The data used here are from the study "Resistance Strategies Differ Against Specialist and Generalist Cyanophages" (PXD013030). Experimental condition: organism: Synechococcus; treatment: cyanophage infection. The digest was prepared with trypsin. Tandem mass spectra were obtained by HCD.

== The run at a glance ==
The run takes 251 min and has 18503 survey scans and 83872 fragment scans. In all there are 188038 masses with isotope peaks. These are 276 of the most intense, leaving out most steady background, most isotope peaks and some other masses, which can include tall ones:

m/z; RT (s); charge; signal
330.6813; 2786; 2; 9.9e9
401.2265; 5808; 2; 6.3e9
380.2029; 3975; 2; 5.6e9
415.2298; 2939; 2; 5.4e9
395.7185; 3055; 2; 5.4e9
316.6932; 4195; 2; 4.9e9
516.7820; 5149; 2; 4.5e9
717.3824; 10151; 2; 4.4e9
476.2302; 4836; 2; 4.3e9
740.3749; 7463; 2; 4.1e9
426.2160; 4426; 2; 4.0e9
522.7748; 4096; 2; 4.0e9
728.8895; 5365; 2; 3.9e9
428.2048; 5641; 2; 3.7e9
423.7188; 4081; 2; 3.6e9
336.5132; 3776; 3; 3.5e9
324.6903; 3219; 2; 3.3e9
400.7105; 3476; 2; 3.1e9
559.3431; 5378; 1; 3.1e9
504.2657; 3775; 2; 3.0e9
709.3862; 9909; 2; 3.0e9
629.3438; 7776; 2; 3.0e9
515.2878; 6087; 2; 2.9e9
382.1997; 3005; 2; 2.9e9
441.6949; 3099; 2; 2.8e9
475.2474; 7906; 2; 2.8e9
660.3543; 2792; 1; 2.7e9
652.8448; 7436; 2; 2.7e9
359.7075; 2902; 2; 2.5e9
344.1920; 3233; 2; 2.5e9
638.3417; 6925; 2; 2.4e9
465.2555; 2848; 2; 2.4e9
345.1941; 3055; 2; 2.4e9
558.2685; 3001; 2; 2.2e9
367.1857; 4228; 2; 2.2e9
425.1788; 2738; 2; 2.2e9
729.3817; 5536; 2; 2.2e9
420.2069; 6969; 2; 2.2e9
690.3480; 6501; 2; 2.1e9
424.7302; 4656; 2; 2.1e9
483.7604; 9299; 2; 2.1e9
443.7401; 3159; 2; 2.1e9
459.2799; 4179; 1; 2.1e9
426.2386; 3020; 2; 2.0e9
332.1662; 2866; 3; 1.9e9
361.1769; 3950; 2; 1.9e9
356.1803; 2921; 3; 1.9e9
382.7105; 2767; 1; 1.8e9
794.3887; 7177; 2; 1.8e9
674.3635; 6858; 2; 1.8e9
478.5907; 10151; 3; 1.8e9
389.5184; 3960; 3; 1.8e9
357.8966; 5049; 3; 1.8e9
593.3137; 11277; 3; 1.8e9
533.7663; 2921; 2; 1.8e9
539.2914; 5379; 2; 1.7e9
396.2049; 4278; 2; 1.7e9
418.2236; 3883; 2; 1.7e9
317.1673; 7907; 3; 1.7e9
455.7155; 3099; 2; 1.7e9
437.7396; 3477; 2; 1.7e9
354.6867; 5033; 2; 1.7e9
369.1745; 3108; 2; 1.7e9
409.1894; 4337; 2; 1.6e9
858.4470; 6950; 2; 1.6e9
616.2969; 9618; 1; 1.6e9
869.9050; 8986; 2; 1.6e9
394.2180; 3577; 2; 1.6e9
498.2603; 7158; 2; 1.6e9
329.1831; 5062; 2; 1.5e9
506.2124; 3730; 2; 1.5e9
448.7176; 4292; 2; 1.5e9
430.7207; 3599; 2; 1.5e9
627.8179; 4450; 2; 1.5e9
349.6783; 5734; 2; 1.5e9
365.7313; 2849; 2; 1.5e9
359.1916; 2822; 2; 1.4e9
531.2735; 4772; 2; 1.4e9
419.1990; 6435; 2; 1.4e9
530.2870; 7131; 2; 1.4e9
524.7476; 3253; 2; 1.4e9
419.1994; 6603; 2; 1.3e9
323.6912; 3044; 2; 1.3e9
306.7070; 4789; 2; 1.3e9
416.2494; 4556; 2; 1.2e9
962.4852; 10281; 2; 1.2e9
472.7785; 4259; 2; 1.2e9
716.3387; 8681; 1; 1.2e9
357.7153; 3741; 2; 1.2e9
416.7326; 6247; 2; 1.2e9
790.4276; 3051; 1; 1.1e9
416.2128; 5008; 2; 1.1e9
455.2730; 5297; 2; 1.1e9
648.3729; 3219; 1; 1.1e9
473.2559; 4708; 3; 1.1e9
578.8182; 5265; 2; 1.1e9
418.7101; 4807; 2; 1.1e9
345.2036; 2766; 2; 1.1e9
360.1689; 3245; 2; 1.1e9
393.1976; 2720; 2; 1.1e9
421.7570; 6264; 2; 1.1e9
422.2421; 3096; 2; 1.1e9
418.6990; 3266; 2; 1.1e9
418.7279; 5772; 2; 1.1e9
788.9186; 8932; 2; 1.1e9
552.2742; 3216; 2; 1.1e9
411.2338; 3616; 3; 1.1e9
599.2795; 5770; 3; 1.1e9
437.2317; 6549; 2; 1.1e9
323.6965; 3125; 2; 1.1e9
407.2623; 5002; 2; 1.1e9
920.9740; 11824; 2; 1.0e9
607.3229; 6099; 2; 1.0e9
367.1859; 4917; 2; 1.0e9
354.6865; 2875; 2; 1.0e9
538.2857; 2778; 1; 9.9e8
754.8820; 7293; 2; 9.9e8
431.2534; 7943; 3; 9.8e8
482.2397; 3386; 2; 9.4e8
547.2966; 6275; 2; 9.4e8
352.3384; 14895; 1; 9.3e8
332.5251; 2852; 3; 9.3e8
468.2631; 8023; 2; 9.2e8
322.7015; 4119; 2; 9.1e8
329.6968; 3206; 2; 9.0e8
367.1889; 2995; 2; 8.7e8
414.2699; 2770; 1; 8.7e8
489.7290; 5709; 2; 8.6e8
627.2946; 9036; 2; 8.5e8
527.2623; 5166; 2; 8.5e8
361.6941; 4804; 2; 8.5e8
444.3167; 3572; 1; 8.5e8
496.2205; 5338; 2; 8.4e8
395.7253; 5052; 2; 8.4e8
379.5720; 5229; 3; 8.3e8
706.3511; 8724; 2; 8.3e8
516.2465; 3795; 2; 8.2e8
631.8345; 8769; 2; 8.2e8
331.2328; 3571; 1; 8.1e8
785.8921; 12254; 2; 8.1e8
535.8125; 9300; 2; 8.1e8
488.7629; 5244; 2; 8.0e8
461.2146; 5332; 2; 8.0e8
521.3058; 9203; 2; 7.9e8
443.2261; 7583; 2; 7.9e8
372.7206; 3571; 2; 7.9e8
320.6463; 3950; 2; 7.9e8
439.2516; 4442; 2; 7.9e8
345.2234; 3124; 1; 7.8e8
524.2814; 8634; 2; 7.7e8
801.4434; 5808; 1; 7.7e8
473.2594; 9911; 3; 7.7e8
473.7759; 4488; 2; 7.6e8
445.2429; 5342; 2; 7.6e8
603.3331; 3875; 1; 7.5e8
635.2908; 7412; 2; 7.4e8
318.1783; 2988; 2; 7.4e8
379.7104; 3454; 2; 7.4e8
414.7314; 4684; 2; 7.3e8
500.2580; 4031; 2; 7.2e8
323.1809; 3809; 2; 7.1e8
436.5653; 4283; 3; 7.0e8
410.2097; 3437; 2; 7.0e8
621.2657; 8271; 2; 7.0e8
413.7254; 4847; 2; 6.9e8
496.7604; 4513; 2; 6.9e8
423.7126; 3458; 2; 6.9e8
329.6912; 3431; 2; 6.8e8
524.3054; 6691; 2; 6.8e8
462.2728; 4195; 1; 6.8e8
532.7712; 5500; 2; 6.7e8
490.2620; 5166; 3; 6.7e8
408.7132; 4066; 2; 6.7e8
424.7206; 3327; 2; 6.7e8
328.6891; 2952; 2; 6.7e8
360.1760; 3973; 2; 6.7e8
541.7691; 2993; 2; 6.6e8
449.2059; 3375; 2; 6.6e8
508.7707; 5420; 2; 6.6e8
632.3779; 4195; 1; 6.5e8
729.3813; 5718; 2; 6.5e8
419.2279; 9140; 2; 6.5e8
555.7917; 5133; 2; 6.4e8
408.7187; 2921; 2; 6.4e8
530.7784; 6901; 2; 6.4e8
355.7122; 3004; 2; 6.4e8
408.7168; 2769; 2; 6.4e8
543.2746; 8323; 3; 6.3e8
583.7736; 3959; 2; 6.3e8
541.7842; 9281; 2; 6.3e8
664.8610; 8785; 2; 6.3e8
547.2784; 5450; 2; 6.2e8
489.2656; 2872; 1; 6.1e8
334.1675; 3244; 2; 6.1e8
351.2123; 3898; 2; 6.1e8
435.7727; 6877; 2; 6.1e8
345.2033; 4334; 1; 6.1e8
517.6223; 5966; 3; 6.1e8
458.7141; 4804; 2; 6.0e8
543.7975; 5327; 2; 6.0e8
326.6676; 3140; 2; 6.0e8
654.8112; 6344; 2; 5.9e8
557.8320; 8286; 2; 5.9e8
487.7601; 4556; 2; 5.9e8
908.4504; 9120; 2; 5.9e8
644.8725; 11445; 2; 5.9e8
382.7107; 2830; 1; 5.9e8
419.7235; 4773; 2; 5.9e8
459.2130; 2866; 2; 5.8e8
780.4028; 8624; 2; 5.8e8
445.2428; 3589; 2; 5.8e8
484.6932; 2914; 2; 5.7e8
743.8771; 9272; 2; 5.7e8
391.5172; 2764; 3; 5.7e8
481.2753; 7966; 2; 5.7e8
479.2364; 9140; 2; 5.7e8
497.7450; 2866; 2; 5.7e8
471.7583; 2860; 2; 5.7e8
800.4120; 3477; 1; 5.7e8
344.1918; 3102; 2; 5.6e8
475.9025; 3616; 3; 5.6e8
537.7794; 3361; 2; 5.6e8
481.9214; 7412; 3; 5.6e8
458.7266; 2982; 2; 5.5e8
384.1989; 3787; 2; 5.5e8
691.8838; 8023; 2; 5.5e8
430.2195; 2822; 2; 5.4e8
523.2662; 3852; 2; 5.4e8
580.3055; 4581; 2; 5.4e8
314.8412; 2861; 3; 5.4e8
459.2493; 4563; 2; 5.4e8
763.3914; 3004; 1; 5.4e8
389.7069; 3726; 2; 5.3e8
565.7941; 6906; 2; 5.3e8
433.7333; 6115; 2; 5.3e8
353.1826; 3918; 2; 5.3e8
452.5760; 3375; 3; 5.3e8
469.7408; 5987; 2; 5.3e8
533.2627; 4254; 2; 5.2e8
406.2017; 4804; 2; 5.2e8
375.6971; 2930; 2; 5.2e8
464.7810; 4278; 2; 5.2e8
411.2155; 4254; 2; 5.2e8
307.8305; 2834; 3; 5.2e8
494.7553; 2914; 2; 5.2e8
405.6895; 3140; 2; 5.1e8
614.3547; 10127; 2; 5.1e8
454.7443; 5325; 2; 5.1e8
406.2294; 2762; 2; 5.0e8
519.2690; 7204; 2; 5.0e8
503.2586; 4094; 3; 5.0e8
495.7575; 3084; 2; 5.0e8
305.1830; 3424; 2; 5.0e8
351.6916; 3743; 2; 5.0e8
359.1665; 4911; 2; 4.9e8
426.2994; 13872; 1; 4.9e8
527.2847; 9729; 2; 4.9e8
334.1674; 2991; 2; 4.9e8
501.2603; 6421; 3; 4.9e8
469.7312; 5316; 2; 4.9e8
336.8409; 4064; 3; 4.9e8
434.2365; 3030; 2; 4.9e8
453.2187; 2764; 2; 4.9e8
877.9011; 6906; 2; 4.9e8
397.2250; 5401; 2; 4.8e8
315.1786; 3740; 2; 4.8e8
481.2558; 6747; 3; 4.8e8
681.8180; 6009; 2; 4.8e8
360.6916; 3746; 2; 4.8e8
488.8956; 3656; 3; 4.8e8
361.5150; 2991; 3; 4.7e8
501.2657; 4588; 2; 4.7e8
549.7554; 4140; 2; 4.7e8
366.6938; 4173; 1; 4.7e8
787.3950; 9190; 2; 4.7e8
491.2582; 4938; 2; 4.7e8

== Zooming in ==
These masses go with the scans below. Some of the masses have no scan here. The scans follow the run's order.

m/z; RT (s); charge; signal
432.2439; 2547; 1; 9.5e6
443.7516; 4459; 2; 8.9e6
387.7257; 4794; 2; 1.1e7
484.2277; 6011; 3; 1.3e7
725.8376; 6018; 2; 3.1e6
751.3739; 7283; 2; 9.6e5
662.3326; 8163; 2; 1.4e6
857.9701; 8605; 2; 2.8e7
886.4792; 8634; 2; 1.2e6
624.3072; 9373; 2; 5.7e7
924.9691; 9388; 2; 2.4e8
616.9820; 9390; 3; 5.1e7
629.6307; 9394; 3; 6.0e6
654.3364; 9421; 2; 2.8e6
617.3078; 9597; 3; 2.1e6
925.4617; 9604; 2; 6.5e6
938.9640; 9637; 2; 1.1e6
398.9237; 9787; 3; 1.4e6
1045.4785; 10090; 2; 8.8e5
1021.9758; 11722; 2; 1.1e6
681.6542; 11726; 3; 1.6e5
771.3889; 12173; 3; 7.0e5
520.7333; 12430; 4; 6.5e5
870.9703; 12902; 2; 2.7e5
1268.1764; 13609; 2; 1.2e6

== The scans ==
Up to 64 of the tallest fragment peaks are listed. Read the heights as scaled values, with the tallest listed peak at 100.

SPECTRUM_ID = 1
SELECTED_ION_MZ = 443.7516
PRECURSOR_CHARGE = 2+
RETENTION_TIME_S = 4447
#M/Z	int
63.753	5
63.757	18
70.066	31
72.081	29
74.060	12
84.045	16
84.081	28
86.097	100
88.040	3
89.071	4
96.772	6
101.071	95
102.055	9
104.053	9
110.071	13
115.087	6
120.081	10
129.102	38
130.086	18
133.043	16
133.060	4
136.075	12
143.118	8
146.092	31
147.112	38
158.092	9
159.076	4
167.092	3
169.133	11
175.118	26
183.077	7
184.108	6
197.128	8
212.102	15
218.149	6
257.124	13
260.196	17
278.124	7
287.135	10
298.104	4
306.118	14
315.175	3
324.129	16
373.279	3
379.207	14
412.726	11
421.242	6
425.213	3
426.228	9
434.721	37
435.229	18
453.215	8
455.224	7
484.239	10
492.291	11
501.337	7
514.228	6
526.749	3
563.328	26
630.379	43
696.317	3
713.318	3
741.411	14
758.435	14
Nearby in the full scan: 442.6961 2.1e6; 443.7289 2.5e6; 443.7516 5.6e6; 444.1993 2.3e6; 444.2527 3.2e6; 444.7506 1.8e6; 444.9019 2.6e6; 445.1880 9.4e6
Proposed sequence: (+57.02)-AQEQLLK - very likely
Peak labels: 84.05 is imm. E-H2O, 84.08 is imm. K-NH3, 86.10 is imm. L/I, 101.07 is a1, 102.06 is imm. E, 129.10 is y1-H2O, 130.09 is y1-NH3, 147.11 is y1, 257.12 is b2, 260.20 is y2, 373.28 is y3, 501.34 is y4, 514.23 is b4, 630.38 is y5, 741.41 is y6-NH3, 758.44 is y6

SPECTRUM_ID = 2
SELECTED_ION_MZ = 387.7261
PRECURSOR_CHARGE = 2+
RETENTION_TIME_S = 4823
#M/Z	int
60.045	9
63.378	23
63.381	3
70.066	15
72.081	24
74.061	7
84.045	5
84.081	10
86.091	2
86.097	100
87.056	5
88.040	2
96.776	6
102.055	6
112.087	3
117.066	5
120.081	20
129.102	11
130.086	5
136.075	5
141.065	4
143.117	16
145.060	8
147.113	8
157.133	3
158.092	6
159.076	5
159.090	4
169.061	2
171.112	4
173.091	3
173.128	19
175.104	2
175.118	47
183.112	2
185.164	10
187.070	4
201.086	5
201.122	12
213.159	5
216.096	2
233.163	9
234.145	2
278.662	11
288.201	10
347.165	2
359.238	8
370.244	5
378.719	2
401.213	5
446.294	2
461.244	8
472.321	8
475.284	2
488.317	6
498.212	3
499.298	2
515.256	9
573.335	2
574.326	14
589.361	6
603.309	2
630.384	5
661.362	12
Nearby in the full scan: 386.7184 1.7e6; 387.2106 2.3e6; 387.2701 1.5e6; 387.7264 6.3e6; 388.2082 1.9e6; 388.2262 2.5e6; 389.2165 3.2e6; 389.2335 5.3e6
Proposed sequence: SGGTLALR - very likely
Peak labels: 60.05 is a1, 74.06 is imm. T, 86.10 is imm. L/I, 112.09 is imm. R-NH3, 117.07 is a2, 145.06 is b2, 158.09 is y1-NH3, 175.12 is y1, 216.10 is int GGT, 288.20 is y2, 359.24 is y3, 378.72 is precursor-H2O++, 472.32 is y4, 630.38 is y6

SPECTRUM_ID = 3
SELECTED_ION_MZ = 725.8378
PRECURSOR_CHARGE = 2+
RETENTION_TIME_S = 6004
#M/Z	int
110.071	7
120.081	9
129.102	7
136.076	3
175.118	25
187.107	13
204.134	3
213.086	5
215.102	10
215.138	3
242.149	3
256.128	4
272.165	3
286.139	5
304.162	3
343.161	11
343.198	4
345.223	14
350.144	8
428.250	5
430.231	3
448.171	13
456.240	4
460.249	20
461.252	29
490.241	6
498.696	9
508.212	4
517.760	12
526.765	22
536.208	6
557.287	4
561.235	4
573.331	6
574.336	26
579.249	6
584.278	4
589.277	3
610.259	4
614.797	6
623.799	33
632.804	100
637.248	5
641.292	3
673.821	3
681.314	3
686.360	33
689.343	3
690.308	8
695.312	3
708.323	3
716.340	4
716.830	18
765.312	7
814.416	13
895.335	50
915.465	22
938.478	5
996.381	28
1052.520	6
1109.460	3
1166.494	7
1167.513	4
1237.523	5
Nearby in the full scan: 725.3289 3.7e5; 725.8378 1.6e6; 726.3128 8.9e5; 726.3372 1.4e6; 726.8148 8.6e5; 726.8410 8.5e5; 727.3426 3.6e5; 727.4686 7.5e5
Proposed sequence: ADPDHTQPVWER - near certain
Peak labels: 110.07 is imm. H, 175.12 is y1, 213.09 is int DP, 256.13 is a3, 304.16 is y2, 350.14 is int PDH, 490.24 is y3, 508.21 is a5, 517.76 is y8-H2O++, 526.77 is y8++, 536.21 is b5, 579.25 is int PDHTQ, 584.28 is y9++, 623.80 is y10-H2O++, 632.80 is y10++, 637.25 is b6, 681.31 is y11-H2O++, 686.36 is y5, 716.83 is precursor-H2O++, 765.31 is b7, 814.42 is y6, 915.47 is y7, 1052.52 is y8

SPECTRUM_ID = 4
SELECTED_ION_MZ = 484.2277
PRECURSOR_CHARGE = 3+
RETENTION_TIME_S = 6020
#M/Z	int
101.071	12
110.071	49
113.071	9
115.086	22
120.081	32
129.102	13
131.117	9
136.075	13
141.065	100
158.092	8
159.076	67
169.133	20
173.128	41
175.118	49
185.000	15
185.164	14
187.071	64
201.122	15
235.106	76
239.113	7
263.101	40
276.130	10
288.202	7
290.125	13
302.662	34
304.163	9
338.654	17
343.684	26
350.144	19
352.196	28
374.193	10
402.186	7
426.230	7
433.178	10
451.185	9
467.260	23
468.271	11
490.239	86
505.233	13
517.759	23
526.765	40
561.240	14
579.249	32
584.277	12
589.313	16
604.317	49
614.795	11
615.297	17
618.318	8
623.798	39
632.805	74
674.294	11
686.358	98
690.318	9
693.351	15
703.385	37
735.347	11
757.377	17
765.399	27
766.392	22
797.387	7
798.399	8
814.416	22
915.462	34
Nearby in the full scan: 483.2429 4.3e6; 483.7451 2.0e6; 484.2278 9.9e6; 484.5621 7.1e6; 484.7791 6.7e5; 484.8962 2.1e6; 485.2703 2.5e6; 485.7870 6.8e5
The same neutral mass as scan 3, at another charge and at about the same time. Recurring here: scan 3's y2, y3, y5, y6, y7, y8++, y9++ and y10++.
Proposed sequence: ADPDHTQPVWER - near certain
Peak labels: 101.07 is imm. Q, 110.07 is imm. H, 158.09 is y1-NH3, 159.08 is a2, 175.12 is y1, 187.07 is b2, 239.11 is int HT, 304.16 is y2, 343.68 is y5++, 350.14 is int PDH, 426.23 is int TQPV, 490.24 is y3, 517.76 is y8-H2O++, 526.77 is y8++, 579.25 is int PDHTQ, 584.28 is y9++, 589.31 is y4, 623.80 is y10-H2O++, 632.81 is y10++, 686.36 is y5, 690.32 is y11++, 797.39 is y6-NH3, 814.42 is y6, 915.46 is y7

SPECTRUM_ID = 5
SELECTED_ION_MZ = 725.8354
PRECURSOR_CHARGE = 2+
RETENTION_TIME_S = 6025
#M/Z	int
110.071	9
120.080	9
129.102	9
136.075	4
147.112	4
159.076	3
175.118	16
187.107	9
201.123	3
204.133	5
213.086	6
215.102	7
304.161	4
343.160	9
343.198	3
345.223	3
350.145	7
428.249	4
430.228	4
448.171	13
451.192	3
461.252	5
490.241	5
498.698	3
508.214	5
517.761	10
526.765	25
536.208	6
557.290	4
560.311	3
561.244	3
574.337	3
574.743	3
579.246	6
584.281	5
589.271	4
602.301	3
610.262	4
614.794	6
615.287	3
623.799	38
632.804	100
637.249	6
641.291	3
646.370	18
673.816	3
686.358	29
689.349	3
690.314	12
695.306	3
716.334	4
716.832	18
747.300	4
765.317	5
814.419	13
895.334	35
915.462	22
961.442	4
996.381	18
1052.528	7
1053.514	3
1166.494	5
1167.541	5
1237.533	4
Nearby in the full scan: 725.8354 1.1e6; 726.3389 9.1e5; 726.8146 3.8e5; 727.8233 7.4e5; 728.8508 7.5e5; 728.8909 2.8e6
The same precursor as scan 3 and at about the same time. Recurring here: scan 3's y3, y5, y6, y7, y8, y8++, y9++ and y10++.
Proposed sequence: ADPDHTQPVWER - near certain
Peak labels: 110.07 is imm. H, 159.08 is a2, 175.12 is y1, 213.09 is int DP, 304.16 is y2, 350.15 is int PDH, 451.19 is int PDHT, 490.24 is y3, 508.21 is a5, 517.76 is y8-H2O++, 526.77 is y8++, 536.21 is b5, 579.25 is int PDHTQ, 584.28 is y9++, 623.80 is y10-H2O++, 632.80 is y10++, 637.25 is b6, 686.36 is y5, 690.31 is y11++, 716.83 is precursor-H2O++, 747.30 is b7-H2O, 765.32 is b7, 814.42 is y6, 915.46 is y7, 961.44 is b9, 1052.53 is y8, 1167.54 is y9

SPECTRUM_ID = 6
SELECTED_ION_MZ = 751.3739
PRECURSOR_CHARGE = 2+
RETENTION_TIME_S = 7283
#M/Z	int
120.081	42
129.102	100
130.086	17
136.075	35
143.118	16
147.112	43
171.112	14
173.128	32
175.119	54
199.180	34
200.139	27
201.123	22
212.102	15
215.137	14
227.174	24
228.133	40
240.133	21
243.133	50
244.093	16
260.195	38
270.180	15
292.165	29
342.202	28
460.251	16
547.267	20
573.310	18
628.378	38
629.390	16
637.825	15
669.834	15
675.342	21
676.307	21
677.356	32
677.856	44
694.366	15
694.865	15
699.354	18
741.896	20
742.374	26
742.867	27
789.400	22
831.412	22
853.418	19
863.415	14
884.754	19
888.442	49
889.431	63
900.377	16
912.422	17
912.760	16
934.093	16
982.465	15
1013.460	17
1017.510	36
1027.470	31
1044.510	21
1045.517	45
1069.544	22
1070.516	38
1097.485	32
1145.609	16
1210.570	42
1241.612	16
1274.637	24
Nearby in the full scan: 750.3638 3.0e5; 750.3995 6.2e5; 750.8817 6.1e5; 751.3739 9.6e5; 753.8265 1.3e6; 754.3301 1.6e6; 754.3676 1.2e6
Proposed sequence: YKIDEGGGAFYGPK - very likely
Peak labels: 120.08 is imm. F, 129.10 is y1-H2O, 130.09 is y1-NH3, 136.08 is imm. Y, 147.11 is y1, 292.17 is b2, 669.83 is y13++, 853.42 is y9, 982.47 is y10, 1097.49 is y11, 1210.57 is y12

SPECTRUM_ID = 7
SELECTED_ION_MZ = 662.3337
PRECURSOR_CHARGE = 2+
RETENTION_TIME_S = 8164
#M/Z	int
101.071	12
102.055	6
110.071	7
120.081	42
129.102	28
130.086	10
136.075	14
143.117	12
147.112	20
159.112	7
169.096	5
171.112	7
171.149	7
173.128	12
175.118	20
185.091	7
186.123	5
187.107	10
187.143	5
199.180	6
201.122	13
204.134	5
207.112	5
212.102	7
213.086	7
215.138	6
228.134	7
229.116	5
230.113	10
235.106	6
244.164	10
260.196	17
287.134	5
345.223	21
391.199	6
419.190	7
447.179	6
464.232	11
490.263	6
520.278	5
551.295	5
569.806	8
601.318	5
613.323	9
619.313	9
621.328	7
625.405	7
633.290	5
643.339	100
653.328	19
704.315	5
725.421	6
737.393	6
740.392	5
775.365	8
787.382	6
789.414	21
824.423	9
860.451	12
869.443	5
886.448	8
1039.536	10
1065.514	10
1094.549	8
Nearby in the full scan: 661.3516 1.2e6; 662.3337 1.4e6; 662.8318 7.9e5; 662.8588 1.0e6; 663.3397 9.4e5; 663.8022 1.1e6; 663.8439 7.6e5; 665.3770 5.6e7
Proposed sequence: QTSFAGIEVM(+15.99)PK - near certain
Peak labels: 101.07 is a1, 102.06 is imm. E, 120.08 is imm. F, 129.10 is y1-H2O, 130.09 is y1-NH3, 147.11 is y1, 212.10 is b2-H2O, 213.09 is b2-NH3, 230.11 is b2, 244.16 is y2, 391.20 is y3, 490.26 is y4, 619.31 is y5, 653.33 is precursor-H2O++, 725.42 is y7-CH4SO, 789.41 is y7, 860.45 is y8, 1094.55 is y10

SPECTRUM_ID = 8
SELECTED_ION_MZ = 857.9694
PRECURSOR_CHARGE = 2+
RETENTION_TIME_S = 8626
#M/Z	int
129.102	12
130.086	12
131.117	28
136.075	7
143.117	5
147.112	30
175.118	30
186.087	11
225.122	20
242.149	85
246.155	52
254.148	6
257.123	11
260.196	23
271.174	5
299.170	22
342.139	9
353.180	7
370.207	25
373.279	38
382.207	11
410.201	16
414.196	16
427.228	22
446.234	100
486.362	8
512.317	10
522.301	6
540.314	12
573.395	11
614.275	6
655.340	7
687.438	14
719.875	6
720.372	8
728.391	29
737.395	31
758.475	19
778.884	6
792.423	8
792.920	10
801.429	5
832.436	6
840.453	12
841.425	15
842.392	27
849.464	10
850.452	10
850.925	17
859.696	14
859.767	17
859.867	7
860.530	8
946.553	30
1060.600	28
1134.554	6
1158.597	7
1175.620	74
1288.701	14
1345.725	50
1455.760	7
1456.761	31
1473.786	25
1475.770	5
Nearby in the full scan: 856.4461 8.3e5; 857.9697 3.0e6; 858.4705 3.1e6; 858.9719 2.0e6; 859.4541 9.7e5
Proposed sequence: LQQGIDNSTANSILIK - near certain
Peak labels: 129.10 is y1-H2O, 130.09 is y1-NH3, 147.11 is y1, 186.09 is int QG, 225.12 is b2-NH3, 242.15 is b2, 257.12 is int QQ, 260.20 is y2, 299.17 is int QGI, 353.18 is b3-NH3, 370.21 is b3, 373.28 is y3, 410.20 is b4-NH3, 414.20 is int QGID, 427.23 is b4, 486.36 is y4, 512.32 is a5, 522.30 is b5-H2O, 540.31 is b5, 573.40 is y5, 655.34 is b6, 687.44 is y6, 728.39 is y14-H2O++, 737.40 is y14++, 758.48 is y7, 792.42 is y15-H2O++, 792.92 is y15-NH3++, 801.43 is y15++, 946.55 is y9, 1060.60 is y10, 1158.60 is y11-NH3, 1175.62 is y11, 1288.70 is y12, 1345.73 is y13, 1456.76 is y14-NH3, 1473.79 is y14

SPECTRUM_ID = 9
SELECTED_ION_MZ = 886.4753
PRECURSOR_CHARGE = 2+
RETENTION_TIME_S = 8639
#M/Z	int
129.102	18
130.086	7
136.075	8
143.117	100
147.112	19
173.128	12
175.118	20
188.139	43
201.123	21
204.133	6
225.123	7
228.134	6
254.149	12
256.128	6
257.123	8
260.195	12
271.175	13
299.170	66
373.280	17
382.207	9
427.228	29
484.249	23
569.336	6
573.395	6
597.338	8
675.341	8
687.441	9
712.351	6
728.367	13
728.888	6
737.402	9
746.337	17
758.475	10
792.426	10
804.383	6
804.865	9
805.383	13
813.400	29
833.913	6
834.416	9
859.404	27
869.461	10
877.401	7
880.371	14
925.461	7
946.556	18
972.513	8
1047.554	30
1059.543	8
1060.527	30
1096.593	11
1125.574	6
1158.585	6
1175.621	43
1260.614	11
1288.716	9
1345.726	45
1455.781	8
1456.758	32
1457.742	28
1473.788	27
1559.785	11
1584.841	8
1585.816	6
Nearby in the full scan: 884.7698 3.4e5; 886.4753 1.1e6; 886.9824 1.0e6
Against scan 8, this peptide measures about 57.01 Da heavier. Shared peaks include that scan's y6, y7, y9, y11, y12, y13, y14 and y14++. Shifted by that mass: that scan's b3 to 427.23, b4 to 484.25, b5 to 597.34.
Proposed sequence: (+57.02)-LQQGIDNSTANSILIK - likely
Peak labels: 129.10 is y1-H2O, 130.09 is y1-NH3, 143.12 is a1, 147.11 is y1, 173.13 is int SI-CO, 201.12 is int SI, 257.12 is int QQ, 260.20 is y2, 271.18 is a2, 299.17 is b2, 373.28 is y3, 427.23 is b3, 484.25 is b4, 569.34 is a5, 573.40 is y5, 597.34 is b5, 687.44 is y6, 728.89 is y14-NH3++, 737.40 is y14++, 758.48 is y7, 792.43 is y15-H2O++, 946.56 is y9, 1175.62 is y11, 1288.72 is y12, 1345.73 is y13, 1455.78 is y14-H2O, 1456.76 is y14-NH3, 1473.79 is y14

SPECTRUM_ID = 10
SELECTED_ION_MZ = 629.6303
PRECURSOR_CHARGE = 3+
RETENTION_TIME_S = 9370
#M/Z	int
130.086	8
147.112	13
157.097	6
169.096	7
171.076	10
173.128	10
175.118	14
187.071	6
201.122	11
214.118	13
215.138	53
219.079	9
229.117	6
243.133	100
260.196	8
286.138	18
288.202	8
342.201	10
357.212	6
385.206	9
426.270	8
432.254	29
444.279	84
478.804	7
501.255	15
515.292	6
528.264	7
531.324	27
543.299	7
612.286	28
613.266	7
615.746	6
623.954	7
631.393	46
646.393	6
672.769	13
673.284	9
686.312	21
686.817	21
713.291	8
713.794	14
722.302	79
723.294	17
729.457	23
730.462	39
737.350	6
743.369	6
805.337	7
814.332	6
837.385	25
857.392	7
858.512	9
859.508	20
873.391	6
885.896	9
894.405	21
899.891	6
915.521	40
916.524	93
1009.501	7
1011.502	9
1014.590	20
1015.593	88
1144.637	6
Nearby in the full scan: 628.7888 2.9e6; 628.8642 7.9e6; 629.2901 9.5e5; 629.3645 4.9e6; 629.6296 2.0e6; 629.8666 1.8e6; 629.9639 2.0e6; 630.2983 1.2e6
Proposed sequence: VNAEQVSSYGALADPSLK plus a calcium ion in place of two protons (+37.947 Da), site not determined - toss-up
Peak labels: 130.09 is y1-NH3, 147.11 is y1, 214.12 is b2, 260.20 is y2, 426.27 is y4-H2O, 444.28 is y4, 623.95 is precursor-NH3+++, 737.35 is y14++, 837.39 is y16++, 885.90 is y17-NH3++, 894.41 is y17++

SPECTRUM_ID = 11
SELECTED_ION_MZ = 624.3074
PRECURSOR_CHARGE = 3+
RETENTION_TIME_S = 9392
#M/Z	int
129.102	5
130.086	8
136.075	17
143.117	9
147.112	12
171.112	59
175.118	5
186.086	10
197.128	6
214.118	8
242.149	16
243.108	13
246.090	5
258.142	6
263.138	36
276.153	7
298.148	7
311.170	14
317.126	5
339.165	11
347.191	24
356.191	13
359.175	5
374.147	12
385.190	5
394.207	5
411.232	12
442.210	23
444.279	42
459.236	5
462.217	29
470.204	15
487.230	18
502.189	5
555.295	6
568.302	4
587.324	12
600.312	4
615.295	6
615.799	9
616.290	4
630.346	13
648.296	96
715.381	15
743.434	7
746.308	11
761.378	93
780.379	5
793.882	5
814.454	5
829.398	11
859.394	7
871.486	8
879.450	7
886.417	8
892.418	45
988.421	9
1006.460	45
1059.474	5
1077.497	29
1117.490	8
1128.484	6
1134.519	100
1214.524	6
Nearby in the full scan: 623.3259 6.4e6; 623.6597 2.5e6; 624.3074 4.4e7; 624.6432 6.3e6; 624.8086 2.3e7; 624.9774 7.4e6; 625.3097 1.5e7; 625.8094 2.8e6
Proposed sequence: VNAEQVSSYGALADPSLK with a sodium ion in place of a proton (+21.982 Da); the site is not settled - toss-up
Peak labels: 129.10 is y1-H2O, 130.09 is y1-NH3, 136.08 is imm. Y, 147.11 is y1, 214.12 is b2, 444.28 is y4, 630.35 is y6, 743.43 is y7, 793.88 is y15++, 814.45 is y8, 829.40 is y16++, 871.49 is y9, 886.42 is y17++, 1128.48 is b11

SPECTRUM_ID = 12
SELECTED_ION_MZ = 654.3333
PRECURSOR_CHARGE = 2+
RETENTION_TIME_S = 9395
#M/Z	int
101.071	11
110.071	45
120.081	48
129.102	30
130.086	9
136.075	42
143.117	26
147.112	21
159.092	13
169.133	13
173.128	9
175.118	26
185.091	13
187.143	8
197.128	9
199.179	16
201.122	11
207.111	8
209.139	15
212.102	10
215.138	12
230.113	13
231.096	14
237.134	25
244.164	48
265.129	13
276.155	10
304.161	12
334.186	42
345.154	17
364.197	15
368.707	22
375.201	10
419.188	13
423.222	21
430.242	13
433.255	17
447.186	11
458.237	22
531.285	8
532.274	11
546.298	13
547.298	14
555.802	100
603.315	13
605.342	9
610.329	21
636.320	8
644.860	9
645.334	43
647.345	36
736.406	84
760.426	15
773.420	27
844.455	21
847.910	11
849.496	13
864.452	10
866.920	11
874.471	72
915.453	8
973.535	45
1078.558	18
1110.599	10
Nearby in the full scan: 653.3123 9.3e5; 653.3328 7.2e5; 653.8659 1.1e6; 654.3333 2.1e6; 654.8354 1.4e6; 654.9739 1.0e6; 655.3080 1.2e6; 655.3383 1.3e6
Relative to scan 7, the neutral mass is about 16.00 Da lighter. Shared peaks include scan 7's b2, y1 and y2. Shifted by that mass: scan 7's y3 to 375.20, y5 to 603.32, y7 to 773.42, y8 to 844.46, y10 to 1078.56.
Proposed sequence: QTSFAGIEVMPK - near certain
Peak labels: 101.07 is a1, 120.08 is imm. F, 129.10 is y1-H2O, 130.09 is y1-NH3, 147.11 is y1, 212.10 is b2-H2O, 230.11 is b2, 244.16 is y2, 375.20 is y3, 447.19 is b4-NH3, 603.32 is y5, 645.33 is precursor-H2O++, 773.42 is y7, 844.46 is y8, 915.45 is b9-H2O, 1078.56 is y10

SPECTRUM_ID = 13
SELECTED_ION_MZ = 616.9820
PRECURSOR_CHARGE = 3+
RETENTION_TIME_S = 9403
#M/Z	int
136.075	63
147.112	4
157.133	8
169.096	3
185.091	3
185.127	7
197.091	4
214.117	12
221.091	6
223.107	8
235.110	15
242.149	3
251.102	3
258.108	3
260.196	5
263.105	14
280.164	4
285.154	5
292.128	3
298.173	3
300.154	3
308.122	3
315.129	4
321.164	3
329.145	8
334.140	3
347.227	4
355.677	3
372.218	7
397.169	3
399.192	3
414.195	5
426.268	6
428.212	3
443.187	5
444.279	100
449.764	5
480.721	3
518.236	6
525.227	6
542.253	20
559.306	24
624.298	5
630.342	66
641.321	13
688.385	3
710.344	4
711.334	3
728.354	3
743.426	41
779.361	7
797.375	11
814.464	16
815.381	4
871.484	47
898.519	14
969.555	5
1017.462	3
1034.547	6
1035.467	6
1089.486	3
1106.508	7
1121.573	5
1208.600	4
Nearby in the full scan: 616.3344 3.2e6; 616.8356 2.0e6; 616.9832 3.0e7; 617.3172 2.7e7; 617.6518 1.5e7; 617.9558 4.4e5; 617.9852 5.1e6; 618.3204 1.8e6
Proposed sequence: VNAEQVSSYGALADPSLK - near certain
Peak labels: 136.08 is imm. Y, 147.11 is y1, 157.13 is int AL-CO, 185.09 is int PS, 185.13 is int AL, 197.09 is b2-NH3, 214.12 is b2, 221.09 is int YG, 223.11 is int SY-CO, 242.15 is int GAL, 251.10 is int SY, 258.11 is int EQ, 260.20 is y2, 280.16 is int PSL-H2O, 285.15 is b3, 292.13 is int YGA, 298.17 is int PSL, 300.15 is int LAD, 308.12 is int SYG, 315.13 is int NAE, 329.15 is int AEQ, 347.23 is y3, 372.22 is y7++, 397.17 is b4-NH3, 414.20 is b4, 426.27 is y4-H2O, 428.21 is int AEQV, 443.19 is int NAEQ, 444.28 is y4, 525.23 is b5-NH3, 542.25 is b5, 559.31 is y5, 624.30 is b6-NH3, 630.34 is y6, 641.32 is b6, 710.34 is b7-H2O, 711.33 is b7-NH3, 728.35 is b7, 743.43 is y7, 797.38 is b8-H2O, 814.46 is y8, 815.38 is b8, 871.48 is y9, 1017.46 is b10-H2O, 1034.55 is y10, 1035.47 is b10, 1089.49 is b11-NH3, 1106.51 is b11, 1121.57 is y11, 1208.60 is y12

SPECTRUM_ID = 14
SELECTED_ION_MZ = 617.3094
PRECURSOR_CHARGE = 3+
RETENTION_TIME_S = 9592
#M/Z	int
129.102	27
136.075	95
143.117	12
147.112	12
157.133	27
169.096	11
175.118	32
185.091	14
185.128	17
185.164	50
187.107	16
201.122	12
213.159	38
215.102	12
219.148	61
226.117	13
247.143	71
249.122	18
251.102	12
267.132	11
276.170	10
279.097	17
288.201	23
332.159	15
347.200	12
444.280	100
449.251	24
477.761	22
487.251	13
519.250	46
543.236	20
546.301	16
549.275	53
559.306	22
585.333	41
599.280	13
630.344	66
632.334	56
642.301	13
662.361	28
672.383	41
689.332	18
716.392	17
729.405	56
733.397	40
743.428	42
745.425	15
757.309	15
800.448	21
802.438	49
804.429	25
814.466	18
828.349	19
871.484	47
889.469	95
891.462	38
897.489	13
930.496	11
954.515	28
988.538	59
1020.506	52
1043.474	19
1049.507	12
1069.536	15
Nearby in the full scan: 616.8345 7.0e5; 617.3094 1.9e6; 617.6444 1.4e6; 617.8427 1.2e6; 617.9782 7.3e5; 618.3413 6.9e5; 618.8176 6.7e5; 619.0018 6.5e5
Compared with scan 13, this peptide measures about 0.98 Da heavier. Shared peaks include scan 13's y1, y4, y5, y6, y7, y8 and y9. Shifted by that mass: scan 13's b2 to 215.10, b5 to 543.24, b6 to 642.30.
Proposed sequence: VN(+0.98)AEQVSSYGALADPSLK - near certain
Peak labels: 129.10 is y1-H2O, 136.08 is imm. Y, 147.11 is y1, 187.11 is a2, 215.10 is b2, 444.28 is y4, 543.24 is b5, 559.31 is y5, 630.34 is y6, 642.30 is b6, 743.43 is y7, 814.47 is y8, 871.48 is y9

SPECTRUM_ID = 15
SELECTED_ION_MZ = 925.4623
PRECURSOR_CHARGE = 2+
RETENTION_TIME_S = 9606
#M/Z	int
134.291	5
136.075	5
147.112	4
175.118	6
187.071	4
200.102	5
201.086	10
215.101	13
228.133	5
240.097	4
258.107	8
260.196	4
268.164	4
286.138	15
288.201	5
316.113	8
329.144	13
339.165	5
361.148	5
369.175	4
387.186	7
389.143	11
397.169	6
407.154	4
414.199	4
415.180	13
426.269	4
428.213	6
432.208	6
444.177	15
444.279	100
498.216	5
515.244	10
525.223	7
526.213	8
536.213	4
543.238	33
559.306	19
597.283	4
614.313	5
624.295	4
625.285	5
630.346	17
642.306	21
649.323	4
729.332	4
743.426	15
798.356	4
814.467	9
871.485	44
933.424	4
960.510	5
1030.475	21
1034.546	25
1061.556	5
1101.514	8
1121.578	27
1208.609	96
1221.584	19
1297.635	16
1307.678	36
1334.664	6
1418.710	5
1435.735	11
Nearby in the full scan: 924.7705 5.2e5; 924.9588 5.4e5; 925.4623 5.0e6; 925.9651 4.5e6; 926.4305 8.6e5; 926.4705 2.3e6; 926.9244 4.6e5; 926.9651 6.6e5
The same neutral mass as scan 14, in a different charge state and at about the same time. Recurring here: scan 14's b6, y1, y4, y5, y6, y7, y8 and y9.
Proposed sequence: VN(+0.98)AEQVSSYGALADPSLK - near certain
Peak labels: 136.08 is imm. Y, 147.11 is y1, 187.07 is int N(+0.98)A, 201.09 is int AE, 215.10 is b2, 228.13 is int QV, 240.10 is int EQ-H2O, 258.11 is int EQ, 260.20 is y2, 286.14 is b3, 316.11 is int N(+0.98)AE, 329.14 is int AEQ, 387.19 is a4, 397.17 is b4-H2O, 415.18 is b4, 426.27 is y4-H2O, 428.21 is int AEQV, 444.28 is y4, 515.24 is a5, 525.22 is b5-H2O, 526.21 is b5-NH3, 543.24 is b5, 559.31 is y5, 614.31 is a6, 624.30 is b6-H2O, 625.29 is b6-NH3, 630.35 is y6, 642.31 is b6, 729.33 is b7, 743.43 is y7, 798.36 is b8-H2O, 814.47 is y8, 871.49 is y9, 1034.55 is y10, 1121.58 is y11, 1208.61 is y12, 1307.68 is y13, 1418.71 is y14-NH3, 1435.74 is y14

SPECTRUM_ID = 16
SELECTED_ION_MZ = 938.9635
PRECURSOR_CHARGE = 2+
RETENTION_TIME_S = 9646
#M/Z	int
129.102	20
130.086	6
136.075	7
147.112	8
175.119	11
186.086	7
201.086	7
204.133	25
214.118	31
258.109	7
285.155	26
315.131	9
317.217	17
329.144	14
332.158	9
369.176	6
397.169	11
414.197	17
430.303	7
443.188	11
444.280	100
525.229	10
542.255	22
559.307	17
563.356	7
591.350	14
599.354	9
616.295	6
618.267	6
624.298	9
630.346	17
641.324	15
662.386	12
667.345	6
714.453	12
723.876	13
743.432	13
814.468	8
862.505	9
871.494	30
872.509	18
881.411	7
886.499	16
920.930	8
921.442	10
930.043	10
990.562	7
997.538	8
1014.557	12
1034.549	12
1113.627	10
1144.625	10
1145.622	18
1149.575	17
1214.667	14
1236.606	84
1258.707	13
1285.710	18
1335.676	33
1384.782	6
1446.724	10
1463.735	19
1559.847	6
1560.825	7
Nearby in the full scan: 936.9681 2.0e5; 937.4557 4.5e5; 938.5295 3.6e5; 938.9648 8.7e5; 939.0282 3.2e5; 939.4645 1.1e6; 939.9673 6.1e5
Against scan 13, this peptide measures about 27.99 Da heavier. The peaks in common include scan 13's y1, y4, y5, y6, y7, y8, y9 and y10. Moved by the same mass: that scan's y11 to 1149.58, y12 to 1236.61.
Proposed sequence: VNAEQVSS(+27.99)YGALADPSLK - very likely
Peak labels: 129.10 is y1-H2O, 130.09 is y1-NH3, 136.08 is imm. Y, 147.11 is y1, 186.09 is int NA, 201.09 is int AE, 214.12 is b2, 258.11 is int EQ, 285.16 is b3, 315.13 is int NAE, 329.14 is int AEQ, 397.17 is b4-NH3, 414.20 is b4, 443.19 is int NAEQ, 444.28 is y4, 525.23 is b5-NH3, 542.26 is b5, 559.31 is y5, 624.30 is b6-NH3, 630.35 is y6, 641.32 is b6, 743.43 is y7, 814.47 is y8, 871.49 is y9, 1034.55 is y10, 1149.58 is y11, 1236.61 is y12, 1335.68 is y13, 1463.74 is y14

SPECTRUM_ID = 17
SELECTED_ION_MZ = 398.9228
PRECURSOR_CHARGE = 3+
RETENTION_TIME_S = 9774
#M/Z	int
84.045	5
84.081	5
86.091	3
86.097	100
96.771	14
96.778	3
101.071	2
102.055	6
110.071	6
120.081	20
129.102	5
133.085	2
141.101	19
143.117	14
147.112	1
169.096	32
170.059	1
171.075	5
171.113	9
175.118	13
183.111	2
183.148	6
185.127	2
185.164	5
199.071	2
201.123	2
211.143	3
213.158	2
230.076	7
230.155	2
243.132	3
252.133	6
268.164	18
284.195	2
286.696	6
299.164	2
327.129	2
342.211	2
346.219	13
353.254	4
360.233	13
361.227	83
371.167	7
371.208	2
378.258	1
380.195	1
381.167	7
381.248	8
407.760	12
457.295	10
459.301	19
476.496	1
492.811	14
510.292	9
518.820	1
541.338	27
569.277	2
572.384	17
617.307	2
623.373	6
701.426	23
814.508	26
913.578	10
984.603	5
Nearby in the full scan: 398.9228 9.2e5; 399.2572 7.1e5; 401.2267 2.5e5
Proposed sequence: IPAVLELVK(+57.02)R - very likely
Peak labels: 84.05 is imm. E-H2O, 86.10 is imm. L/I, 102.06 is imm. E, 141.10 is int PA-CO, 143.12 is int AV-CO, 169.10 is int PA, 171.11 is int AV, 175.12 is y1, 183.15 is a2, 185.16 is int VL-CO, 211.14 is b2, 213.16 is int VL, 230.16 is y3++, 243.13 is int LE, 268.16 is int PAV, 284.20 is int AVL, 286.70 is y4++, 342.21 is y5-H2O++, 353.25 is a4, 360.23 is y2, 361.23 is y9+++, 381.25 is b4, 407.76 is y6++, 457.30 is y7++, 459.30 is y3, 492.81 is y8++, 510.29 is int PAVLE, 541.34 is y9++, 572.38 is y4, 623.37 is b6, 701.43 is y5, 814.51 is y6, 913.58 is y7

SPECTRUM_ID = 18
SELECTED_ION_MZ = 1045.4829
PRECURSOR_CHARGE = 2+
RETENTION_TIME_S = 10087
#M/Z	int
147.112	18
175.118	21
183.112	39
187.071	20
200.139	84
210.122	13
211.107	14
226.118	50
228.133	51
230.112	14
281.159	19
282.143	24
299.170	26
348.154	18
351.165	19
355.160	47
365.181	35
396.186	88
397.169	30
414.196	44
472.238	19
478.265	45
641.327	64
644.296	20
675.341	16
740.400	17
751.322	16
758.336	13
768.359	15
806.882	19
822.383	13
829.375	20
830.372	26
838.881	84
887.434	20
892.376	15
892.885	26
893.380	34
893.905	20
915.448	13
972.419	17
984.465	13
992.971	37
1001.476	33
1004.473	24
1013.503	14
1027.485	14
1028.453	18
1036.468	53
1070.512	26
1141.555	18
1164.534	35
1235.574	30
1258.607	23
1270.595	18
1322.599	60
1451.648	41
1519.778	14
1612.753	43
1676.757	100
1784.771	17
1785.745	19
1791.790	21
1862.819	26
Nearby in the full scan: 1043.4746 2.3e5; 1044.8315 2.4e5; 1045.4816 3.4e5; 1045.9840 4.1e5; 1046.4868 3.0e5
Proposed sequence: QVADPQESAYNM(+15.99)VYLW(+31.99)K - very likely
Peak labels: 147.11 is y1, 187.07 is int AD, 200.14 is a2, 210.12 is b2-H2O, 211.11 is b2-NH3, 226.12 is int PQ, 228.13 is b2, 281.16 is b3-H2O, 282.14 is b3-NH3, 299.17 is b3, 348.15 is y2-NH3, 355.16 is int PQE, 365.18 is y2, 396.19 is b4-H2O, 397.17 is b4-NH3, 414.20 is b4, 478.27 is y3, 641.33 is y4, 740.40 is y5, 751.32 is b7-NH3, 806.88 is y13-CH4SO++, 830.37 is y13-NH3++, 838.88 is y13++, 887.43 is y6, 1001.48 is y7, 1036.47 is precursor-H2O++, 1164.53 is y8, 1235.57 is y9, 1258.61 is y10-CH4SO, 1322.60 is y10, 1451.65 is y11, 1612.75 is y13-CH4SO, 1676.76 is y13, 1791.79 is y14, 1862.82 is y15

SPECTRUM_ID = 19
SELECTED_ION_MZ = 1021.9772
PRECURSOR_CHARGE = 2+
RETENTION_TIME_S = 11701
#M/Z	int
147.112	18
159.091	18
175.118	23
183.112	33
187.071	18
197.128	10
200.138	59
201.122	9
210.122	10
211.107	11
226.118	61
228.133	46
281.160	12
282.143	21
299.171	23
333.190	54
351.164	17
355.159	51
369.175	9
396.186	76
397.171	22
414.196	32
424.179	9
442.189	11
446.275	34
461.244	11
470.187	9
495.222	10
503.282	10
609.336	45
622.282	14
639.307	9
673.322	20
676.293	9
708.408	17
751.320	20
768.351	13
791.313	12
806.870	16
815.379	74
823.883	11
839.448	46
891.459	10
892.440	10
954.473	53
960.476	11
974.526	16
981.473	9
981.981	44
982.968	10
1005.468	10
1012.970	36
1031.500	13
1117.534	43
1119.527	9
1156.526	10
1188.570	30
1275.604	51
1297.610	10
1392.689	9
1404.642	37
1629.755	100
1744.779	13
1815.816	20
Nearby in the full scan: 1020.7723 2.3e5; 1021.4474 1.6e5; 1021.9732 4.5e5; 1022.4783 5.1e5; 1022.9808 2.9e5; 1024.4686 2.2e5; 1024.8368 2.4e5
Relative to scan 18, the neutral mass is about 47.01 Da lighter. Recurring here: scan 18's b2, b3, b4 and y1. Shifted by that mass: that scan's y7 to 954.47, y8 to 1117.53, y9 to 1188.57, y10 to 1275.60, y11 to 1404.64.
Proposed sequence: QVADPQESAYN(+0.98)MVYLWK - near certain
Peak labels: 147.11 is y1, 159.09 is imm. W, 187.07 is int AD, 200.14 is a2, 210.12 is b2-H2O, 211.11 is b2-NH3, 226.12 is int PQ, 228.13 is b2, 281.16 is b3-H2O, 282.14 is b3-NH3, 299.17 is b3, 333.19 is y2, 355.16 is int PQE, 396.19 is b4-H2O, 397.17 is b4-NH3, 414.20 is b4, 442.19 is int PQES, 446.28 is y3, 470.19 is int DPQE, 609.34 is y4, 622.28 is b6-NH3, 639.31 is b6, 676.29 is int PQESAY, 708.41 is y5, 751.32 is b7-NH3, 768.35 is b7, 806.87 is y13-NH3++, 815.38 is y13++, 839.45 is y6, 954.47 is y7, 1012.97 is precursor-H2O++, 1117.53 is y8, 1188.57 is y9, 1275.60 is y10, 1404.64 is y11, 1629.76 is y13, 1744.78 is y14, 1815.82 is y15

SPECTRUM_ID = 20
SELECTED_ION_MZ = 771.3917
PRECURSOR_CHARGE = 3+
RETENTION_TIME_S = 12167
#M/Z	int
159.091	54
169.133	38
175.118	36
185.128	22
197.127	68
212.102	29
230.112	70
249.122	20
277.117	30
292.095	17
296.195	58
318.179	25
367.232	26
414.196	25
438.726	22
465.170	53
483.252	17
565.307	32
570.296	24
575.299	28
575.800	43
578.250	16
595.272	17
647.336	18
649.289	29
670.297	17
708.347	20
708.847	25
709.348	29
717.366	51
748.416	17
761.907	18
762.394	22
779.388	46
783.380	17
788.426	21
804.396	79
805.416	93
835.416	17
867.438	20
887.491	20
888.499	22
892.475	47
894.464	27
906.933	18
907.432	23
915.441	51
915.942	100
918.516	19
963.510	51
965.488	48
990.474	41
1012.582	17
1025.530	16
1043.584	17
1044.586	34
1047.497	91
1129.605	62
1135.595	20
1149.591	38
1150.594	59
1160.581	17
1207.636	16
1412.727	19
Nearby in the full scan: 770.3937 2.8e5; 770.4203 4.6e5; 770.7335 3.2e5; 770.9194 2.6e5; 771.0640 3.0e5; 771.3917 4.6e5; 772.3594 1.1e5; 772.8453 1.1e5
Proposed sequence: GSM(+15.99)IQIGDTVYPNLGFNALQR via the M+2 peak - likely
Peak labels: 175.12 is y1, 292.10 is b3, 565.31 is y10++, 748.42 is y6, 918.52 is y8, 1129.61 is y10

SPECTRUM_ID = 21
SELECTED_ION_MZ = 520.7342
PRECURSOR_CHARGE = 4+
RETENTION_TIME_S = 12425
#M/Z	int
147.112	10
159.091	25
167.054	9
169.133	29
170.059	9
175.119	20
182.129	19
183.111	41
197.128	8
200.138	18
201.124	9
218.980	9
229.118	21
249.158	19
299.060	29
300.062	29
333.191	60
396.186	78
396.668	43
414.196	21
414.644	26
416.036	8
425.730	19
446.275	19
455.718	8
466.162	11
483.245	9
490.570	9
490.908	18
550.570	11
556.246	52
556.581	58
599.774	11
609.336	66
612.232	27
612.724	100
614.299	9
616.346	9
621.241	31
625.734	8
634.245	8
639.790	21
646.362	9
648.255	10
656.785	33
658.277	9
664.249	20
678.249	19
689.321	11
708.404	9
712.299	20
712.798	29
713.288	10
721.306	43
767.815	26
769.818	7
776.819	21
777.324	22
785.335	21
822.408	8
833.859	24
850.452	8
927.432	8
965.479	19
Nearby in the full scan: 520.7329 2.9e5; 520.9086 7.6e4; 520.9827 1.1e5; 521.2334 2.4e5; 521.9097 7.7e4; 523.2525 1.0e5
Relative to scan 19, the neutral mass is about 36.97 Da heavier. The peaks in common include that scan's b4, y1, y2, y3, y4 and y5. Shifted by that mass, divided by the ion's charge: that scan's y13++ to 833.86.
Proposed sequence: QVADPQESAYNMVYLWK + a calcium ion in place of two protons (+37.947 Da) (site open) - very likely
Peak labels: 147.11 is y1, 159.09 is imm. W, 200.14 is a2, 333.19 is y2, 396.19 is b4-H2O, 414.20 is b4, 446.28 is y3, 609.34 is y4, 708.40 is y5, 712.30 is y11-H2O++, 712.80 is y11-NH3++, 721.31 is y11++, 776.82 is y12-NH3++, 777.32 is y12-NH3++ 13C, 785.34 is y12++, 833.86 is y13++

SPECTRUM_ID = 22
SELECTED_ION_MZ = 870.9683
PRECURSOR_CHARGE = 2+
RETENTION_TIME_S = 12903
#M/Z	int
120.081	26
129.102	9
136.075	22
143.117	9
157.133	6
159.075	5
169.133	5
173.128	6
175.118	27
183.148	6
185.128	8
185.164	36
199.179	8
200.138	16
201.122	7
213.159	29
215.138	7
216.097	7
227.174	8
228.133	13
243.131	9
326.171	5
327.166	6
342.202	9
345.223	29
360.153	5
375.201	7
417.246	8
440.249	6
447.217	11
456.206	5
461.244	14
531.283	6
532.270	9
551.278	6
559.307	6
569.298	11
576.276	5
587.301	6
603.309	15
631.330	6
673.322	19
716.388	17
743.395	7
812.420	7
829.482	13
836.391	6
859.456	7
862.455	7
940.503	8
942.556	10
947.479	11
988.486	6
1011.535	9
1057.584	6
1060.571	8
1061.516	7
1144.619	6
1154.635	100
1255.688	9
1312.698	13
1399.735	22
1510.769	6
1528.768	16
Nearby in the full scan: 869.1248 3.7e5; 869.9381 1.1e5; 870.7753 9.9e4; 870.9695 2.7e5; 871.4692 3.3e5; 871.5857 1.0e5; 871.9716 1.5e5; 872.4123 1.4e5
Proposed sequence: VLESGTPDLLLADLER - near certain
Peak labels: 157.13 is int LA-CO, 159.08 is int GT, 175.12 is y1, 185.13 is int LA, 185.16 is a2, 199.18 is int LL-CO, 213.16 is b2, 215.14 is int LE-CO, 227.17 is int LL, 243.13 is int LE, 326.17 is int PDL, 342.20 is b3, 417.25 is y3, 532.27 is y4, 559.31 is a6, 569.30 is b6-H2O, 587.30 is b6, 603.31 is y5, 716.39 is y6, 812.42 is y15-H2O++, 829.48 is y7, 862.46 is precursor-NH3++, 942.56 is y8, 1057.58 is y9, 1154.64 is y10, 1255.69 is y11, 1312.70 is y12, 1399.74 is y13, 1510.77 is y14-H2O, 1528.77 is y14

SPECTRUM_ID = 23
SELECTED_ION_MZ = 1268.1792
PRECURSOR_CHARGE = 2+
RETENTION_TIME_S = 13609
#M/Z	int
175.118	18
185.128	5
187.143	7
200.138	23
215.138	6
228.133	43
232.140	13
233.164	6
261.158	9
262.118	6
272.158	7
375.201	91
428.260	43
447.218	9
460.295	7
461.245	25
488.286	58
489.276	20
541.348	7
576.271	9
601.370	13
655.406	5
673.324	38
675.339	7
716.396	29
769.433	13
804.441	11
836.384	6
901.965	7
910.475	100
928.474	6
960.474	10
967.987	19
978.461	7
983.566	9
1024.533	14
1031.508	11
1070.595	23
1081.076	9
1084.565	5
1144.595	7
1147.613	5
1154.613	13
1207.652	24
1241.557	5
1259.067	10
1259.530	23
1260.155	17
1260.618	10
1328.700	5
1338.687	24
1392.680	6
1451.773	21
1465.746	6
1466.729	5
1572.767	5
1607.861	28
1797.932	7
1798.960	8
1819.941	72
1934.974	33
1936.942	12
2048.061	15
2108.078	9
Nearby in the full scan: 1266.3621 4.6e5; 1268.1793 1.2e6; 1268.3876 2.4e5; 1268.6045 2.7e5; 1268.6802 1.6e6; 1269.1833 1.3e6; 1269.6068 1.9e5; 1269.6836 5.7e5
Proposed sequence: (+57.02)-GLFIIDPDGVIMHSTINNLPVGR - toss-up
Peak labels: 175.12 is y1, 187.14 is int TI-CO, 200.14 is a2, 215.14 is int TI, 228.13 is b2, 232.14 is y2, 233.16 is int LF-CO, 261.16 is int LF, 375.20 is b3, 428.26 is y4, 488.29 is b4, 541.35 is y5, 601.37 is b5, 716.40 is b6, 769.43 is y7, 804.44 is y15++, 901.97 is y17-NH3++, 910.48 is y17++, 928.47 is b8, 967.99 is y18++, 983.57 is y9, 1024.53 is y19++, 1070.60 is y10, 1081.08 is y20++, 1084.57 is b10, 1154.61 is y21++, 1207.65 is y11, 1328.70 is b12, 1338.69 is y12, 1451.77 is y13, 1465.75 is b13, 1607.86 is y15, 1819.94 is y17, 1934.97 is y18, 2048.06 is y19, 2108.08 is b19

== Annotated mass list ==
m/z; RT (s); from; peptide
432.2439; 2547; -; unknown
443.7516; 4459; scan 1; (+57.02)-AQEQLLK
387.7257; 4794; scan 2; SGGTLALR
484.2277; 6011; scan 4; ADPDHTQPVWER
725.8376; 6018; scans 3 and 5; ADPDHTQPVWER
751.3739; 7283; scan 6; YKIDEGGGAFYGPK
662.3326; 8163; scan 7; QTSFAGIEVM(+15.99)PK
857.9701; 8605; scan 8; LQQGIDNSTANSILIK
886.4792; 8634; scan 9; (+57.02)-LQQGIDNSTANSILIK (uncertain)
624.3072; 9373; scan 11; VNAEQVSSYGALADPSLK plus a sodium ion in place of a proton (+21.982 Da), site not determined (only a guess)
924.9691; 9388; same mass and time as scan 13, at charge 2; VNAEQVSSYGALADPSLK
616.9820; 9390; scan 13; VNAEQVSSYGALADPSLK
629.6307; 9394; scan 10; VNAEQVSSYGALADPSLK and a calcium ion in place of two protons (+37.947 Da), position not fixed by the fragments (only a guess)
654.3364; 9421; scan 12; QTSFAGIEVMPK
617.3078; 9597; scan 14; VN(+0.98)AEQVSSYGALADPSLK
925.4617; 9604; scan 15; VN(+0.98)AEQVSSYGALADPSLK
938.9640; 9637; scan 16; VNAEQVSS(+27.99)YGALADPSLK
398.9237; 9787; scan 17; IPAVLELVK(+57.02)R
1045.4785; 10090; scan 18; QVADPQESAYNM(+15.99)VYLW(+31.99)K
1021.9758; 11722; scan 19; QVADPQESAYN(+0.98)MVYLWK
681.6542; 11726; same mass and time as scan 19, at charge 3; QVADPQESAYN(+0.98)MVYLWK
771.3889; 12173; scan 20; GSM(+15.99)IQIGDTVYPNLGFNALQR via the M+2 peak (uncertain)
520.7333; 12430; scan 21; QVADPQESAYNMVYLWK with a calcium ion in place of two protons (+37.947 Da); the site is not settled
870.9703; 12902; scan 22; VLESGTPDLLLADLER
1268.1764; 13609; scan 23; (+57.02)-GLFIIDPDGVIMHSTINNLPVGR (only a guess)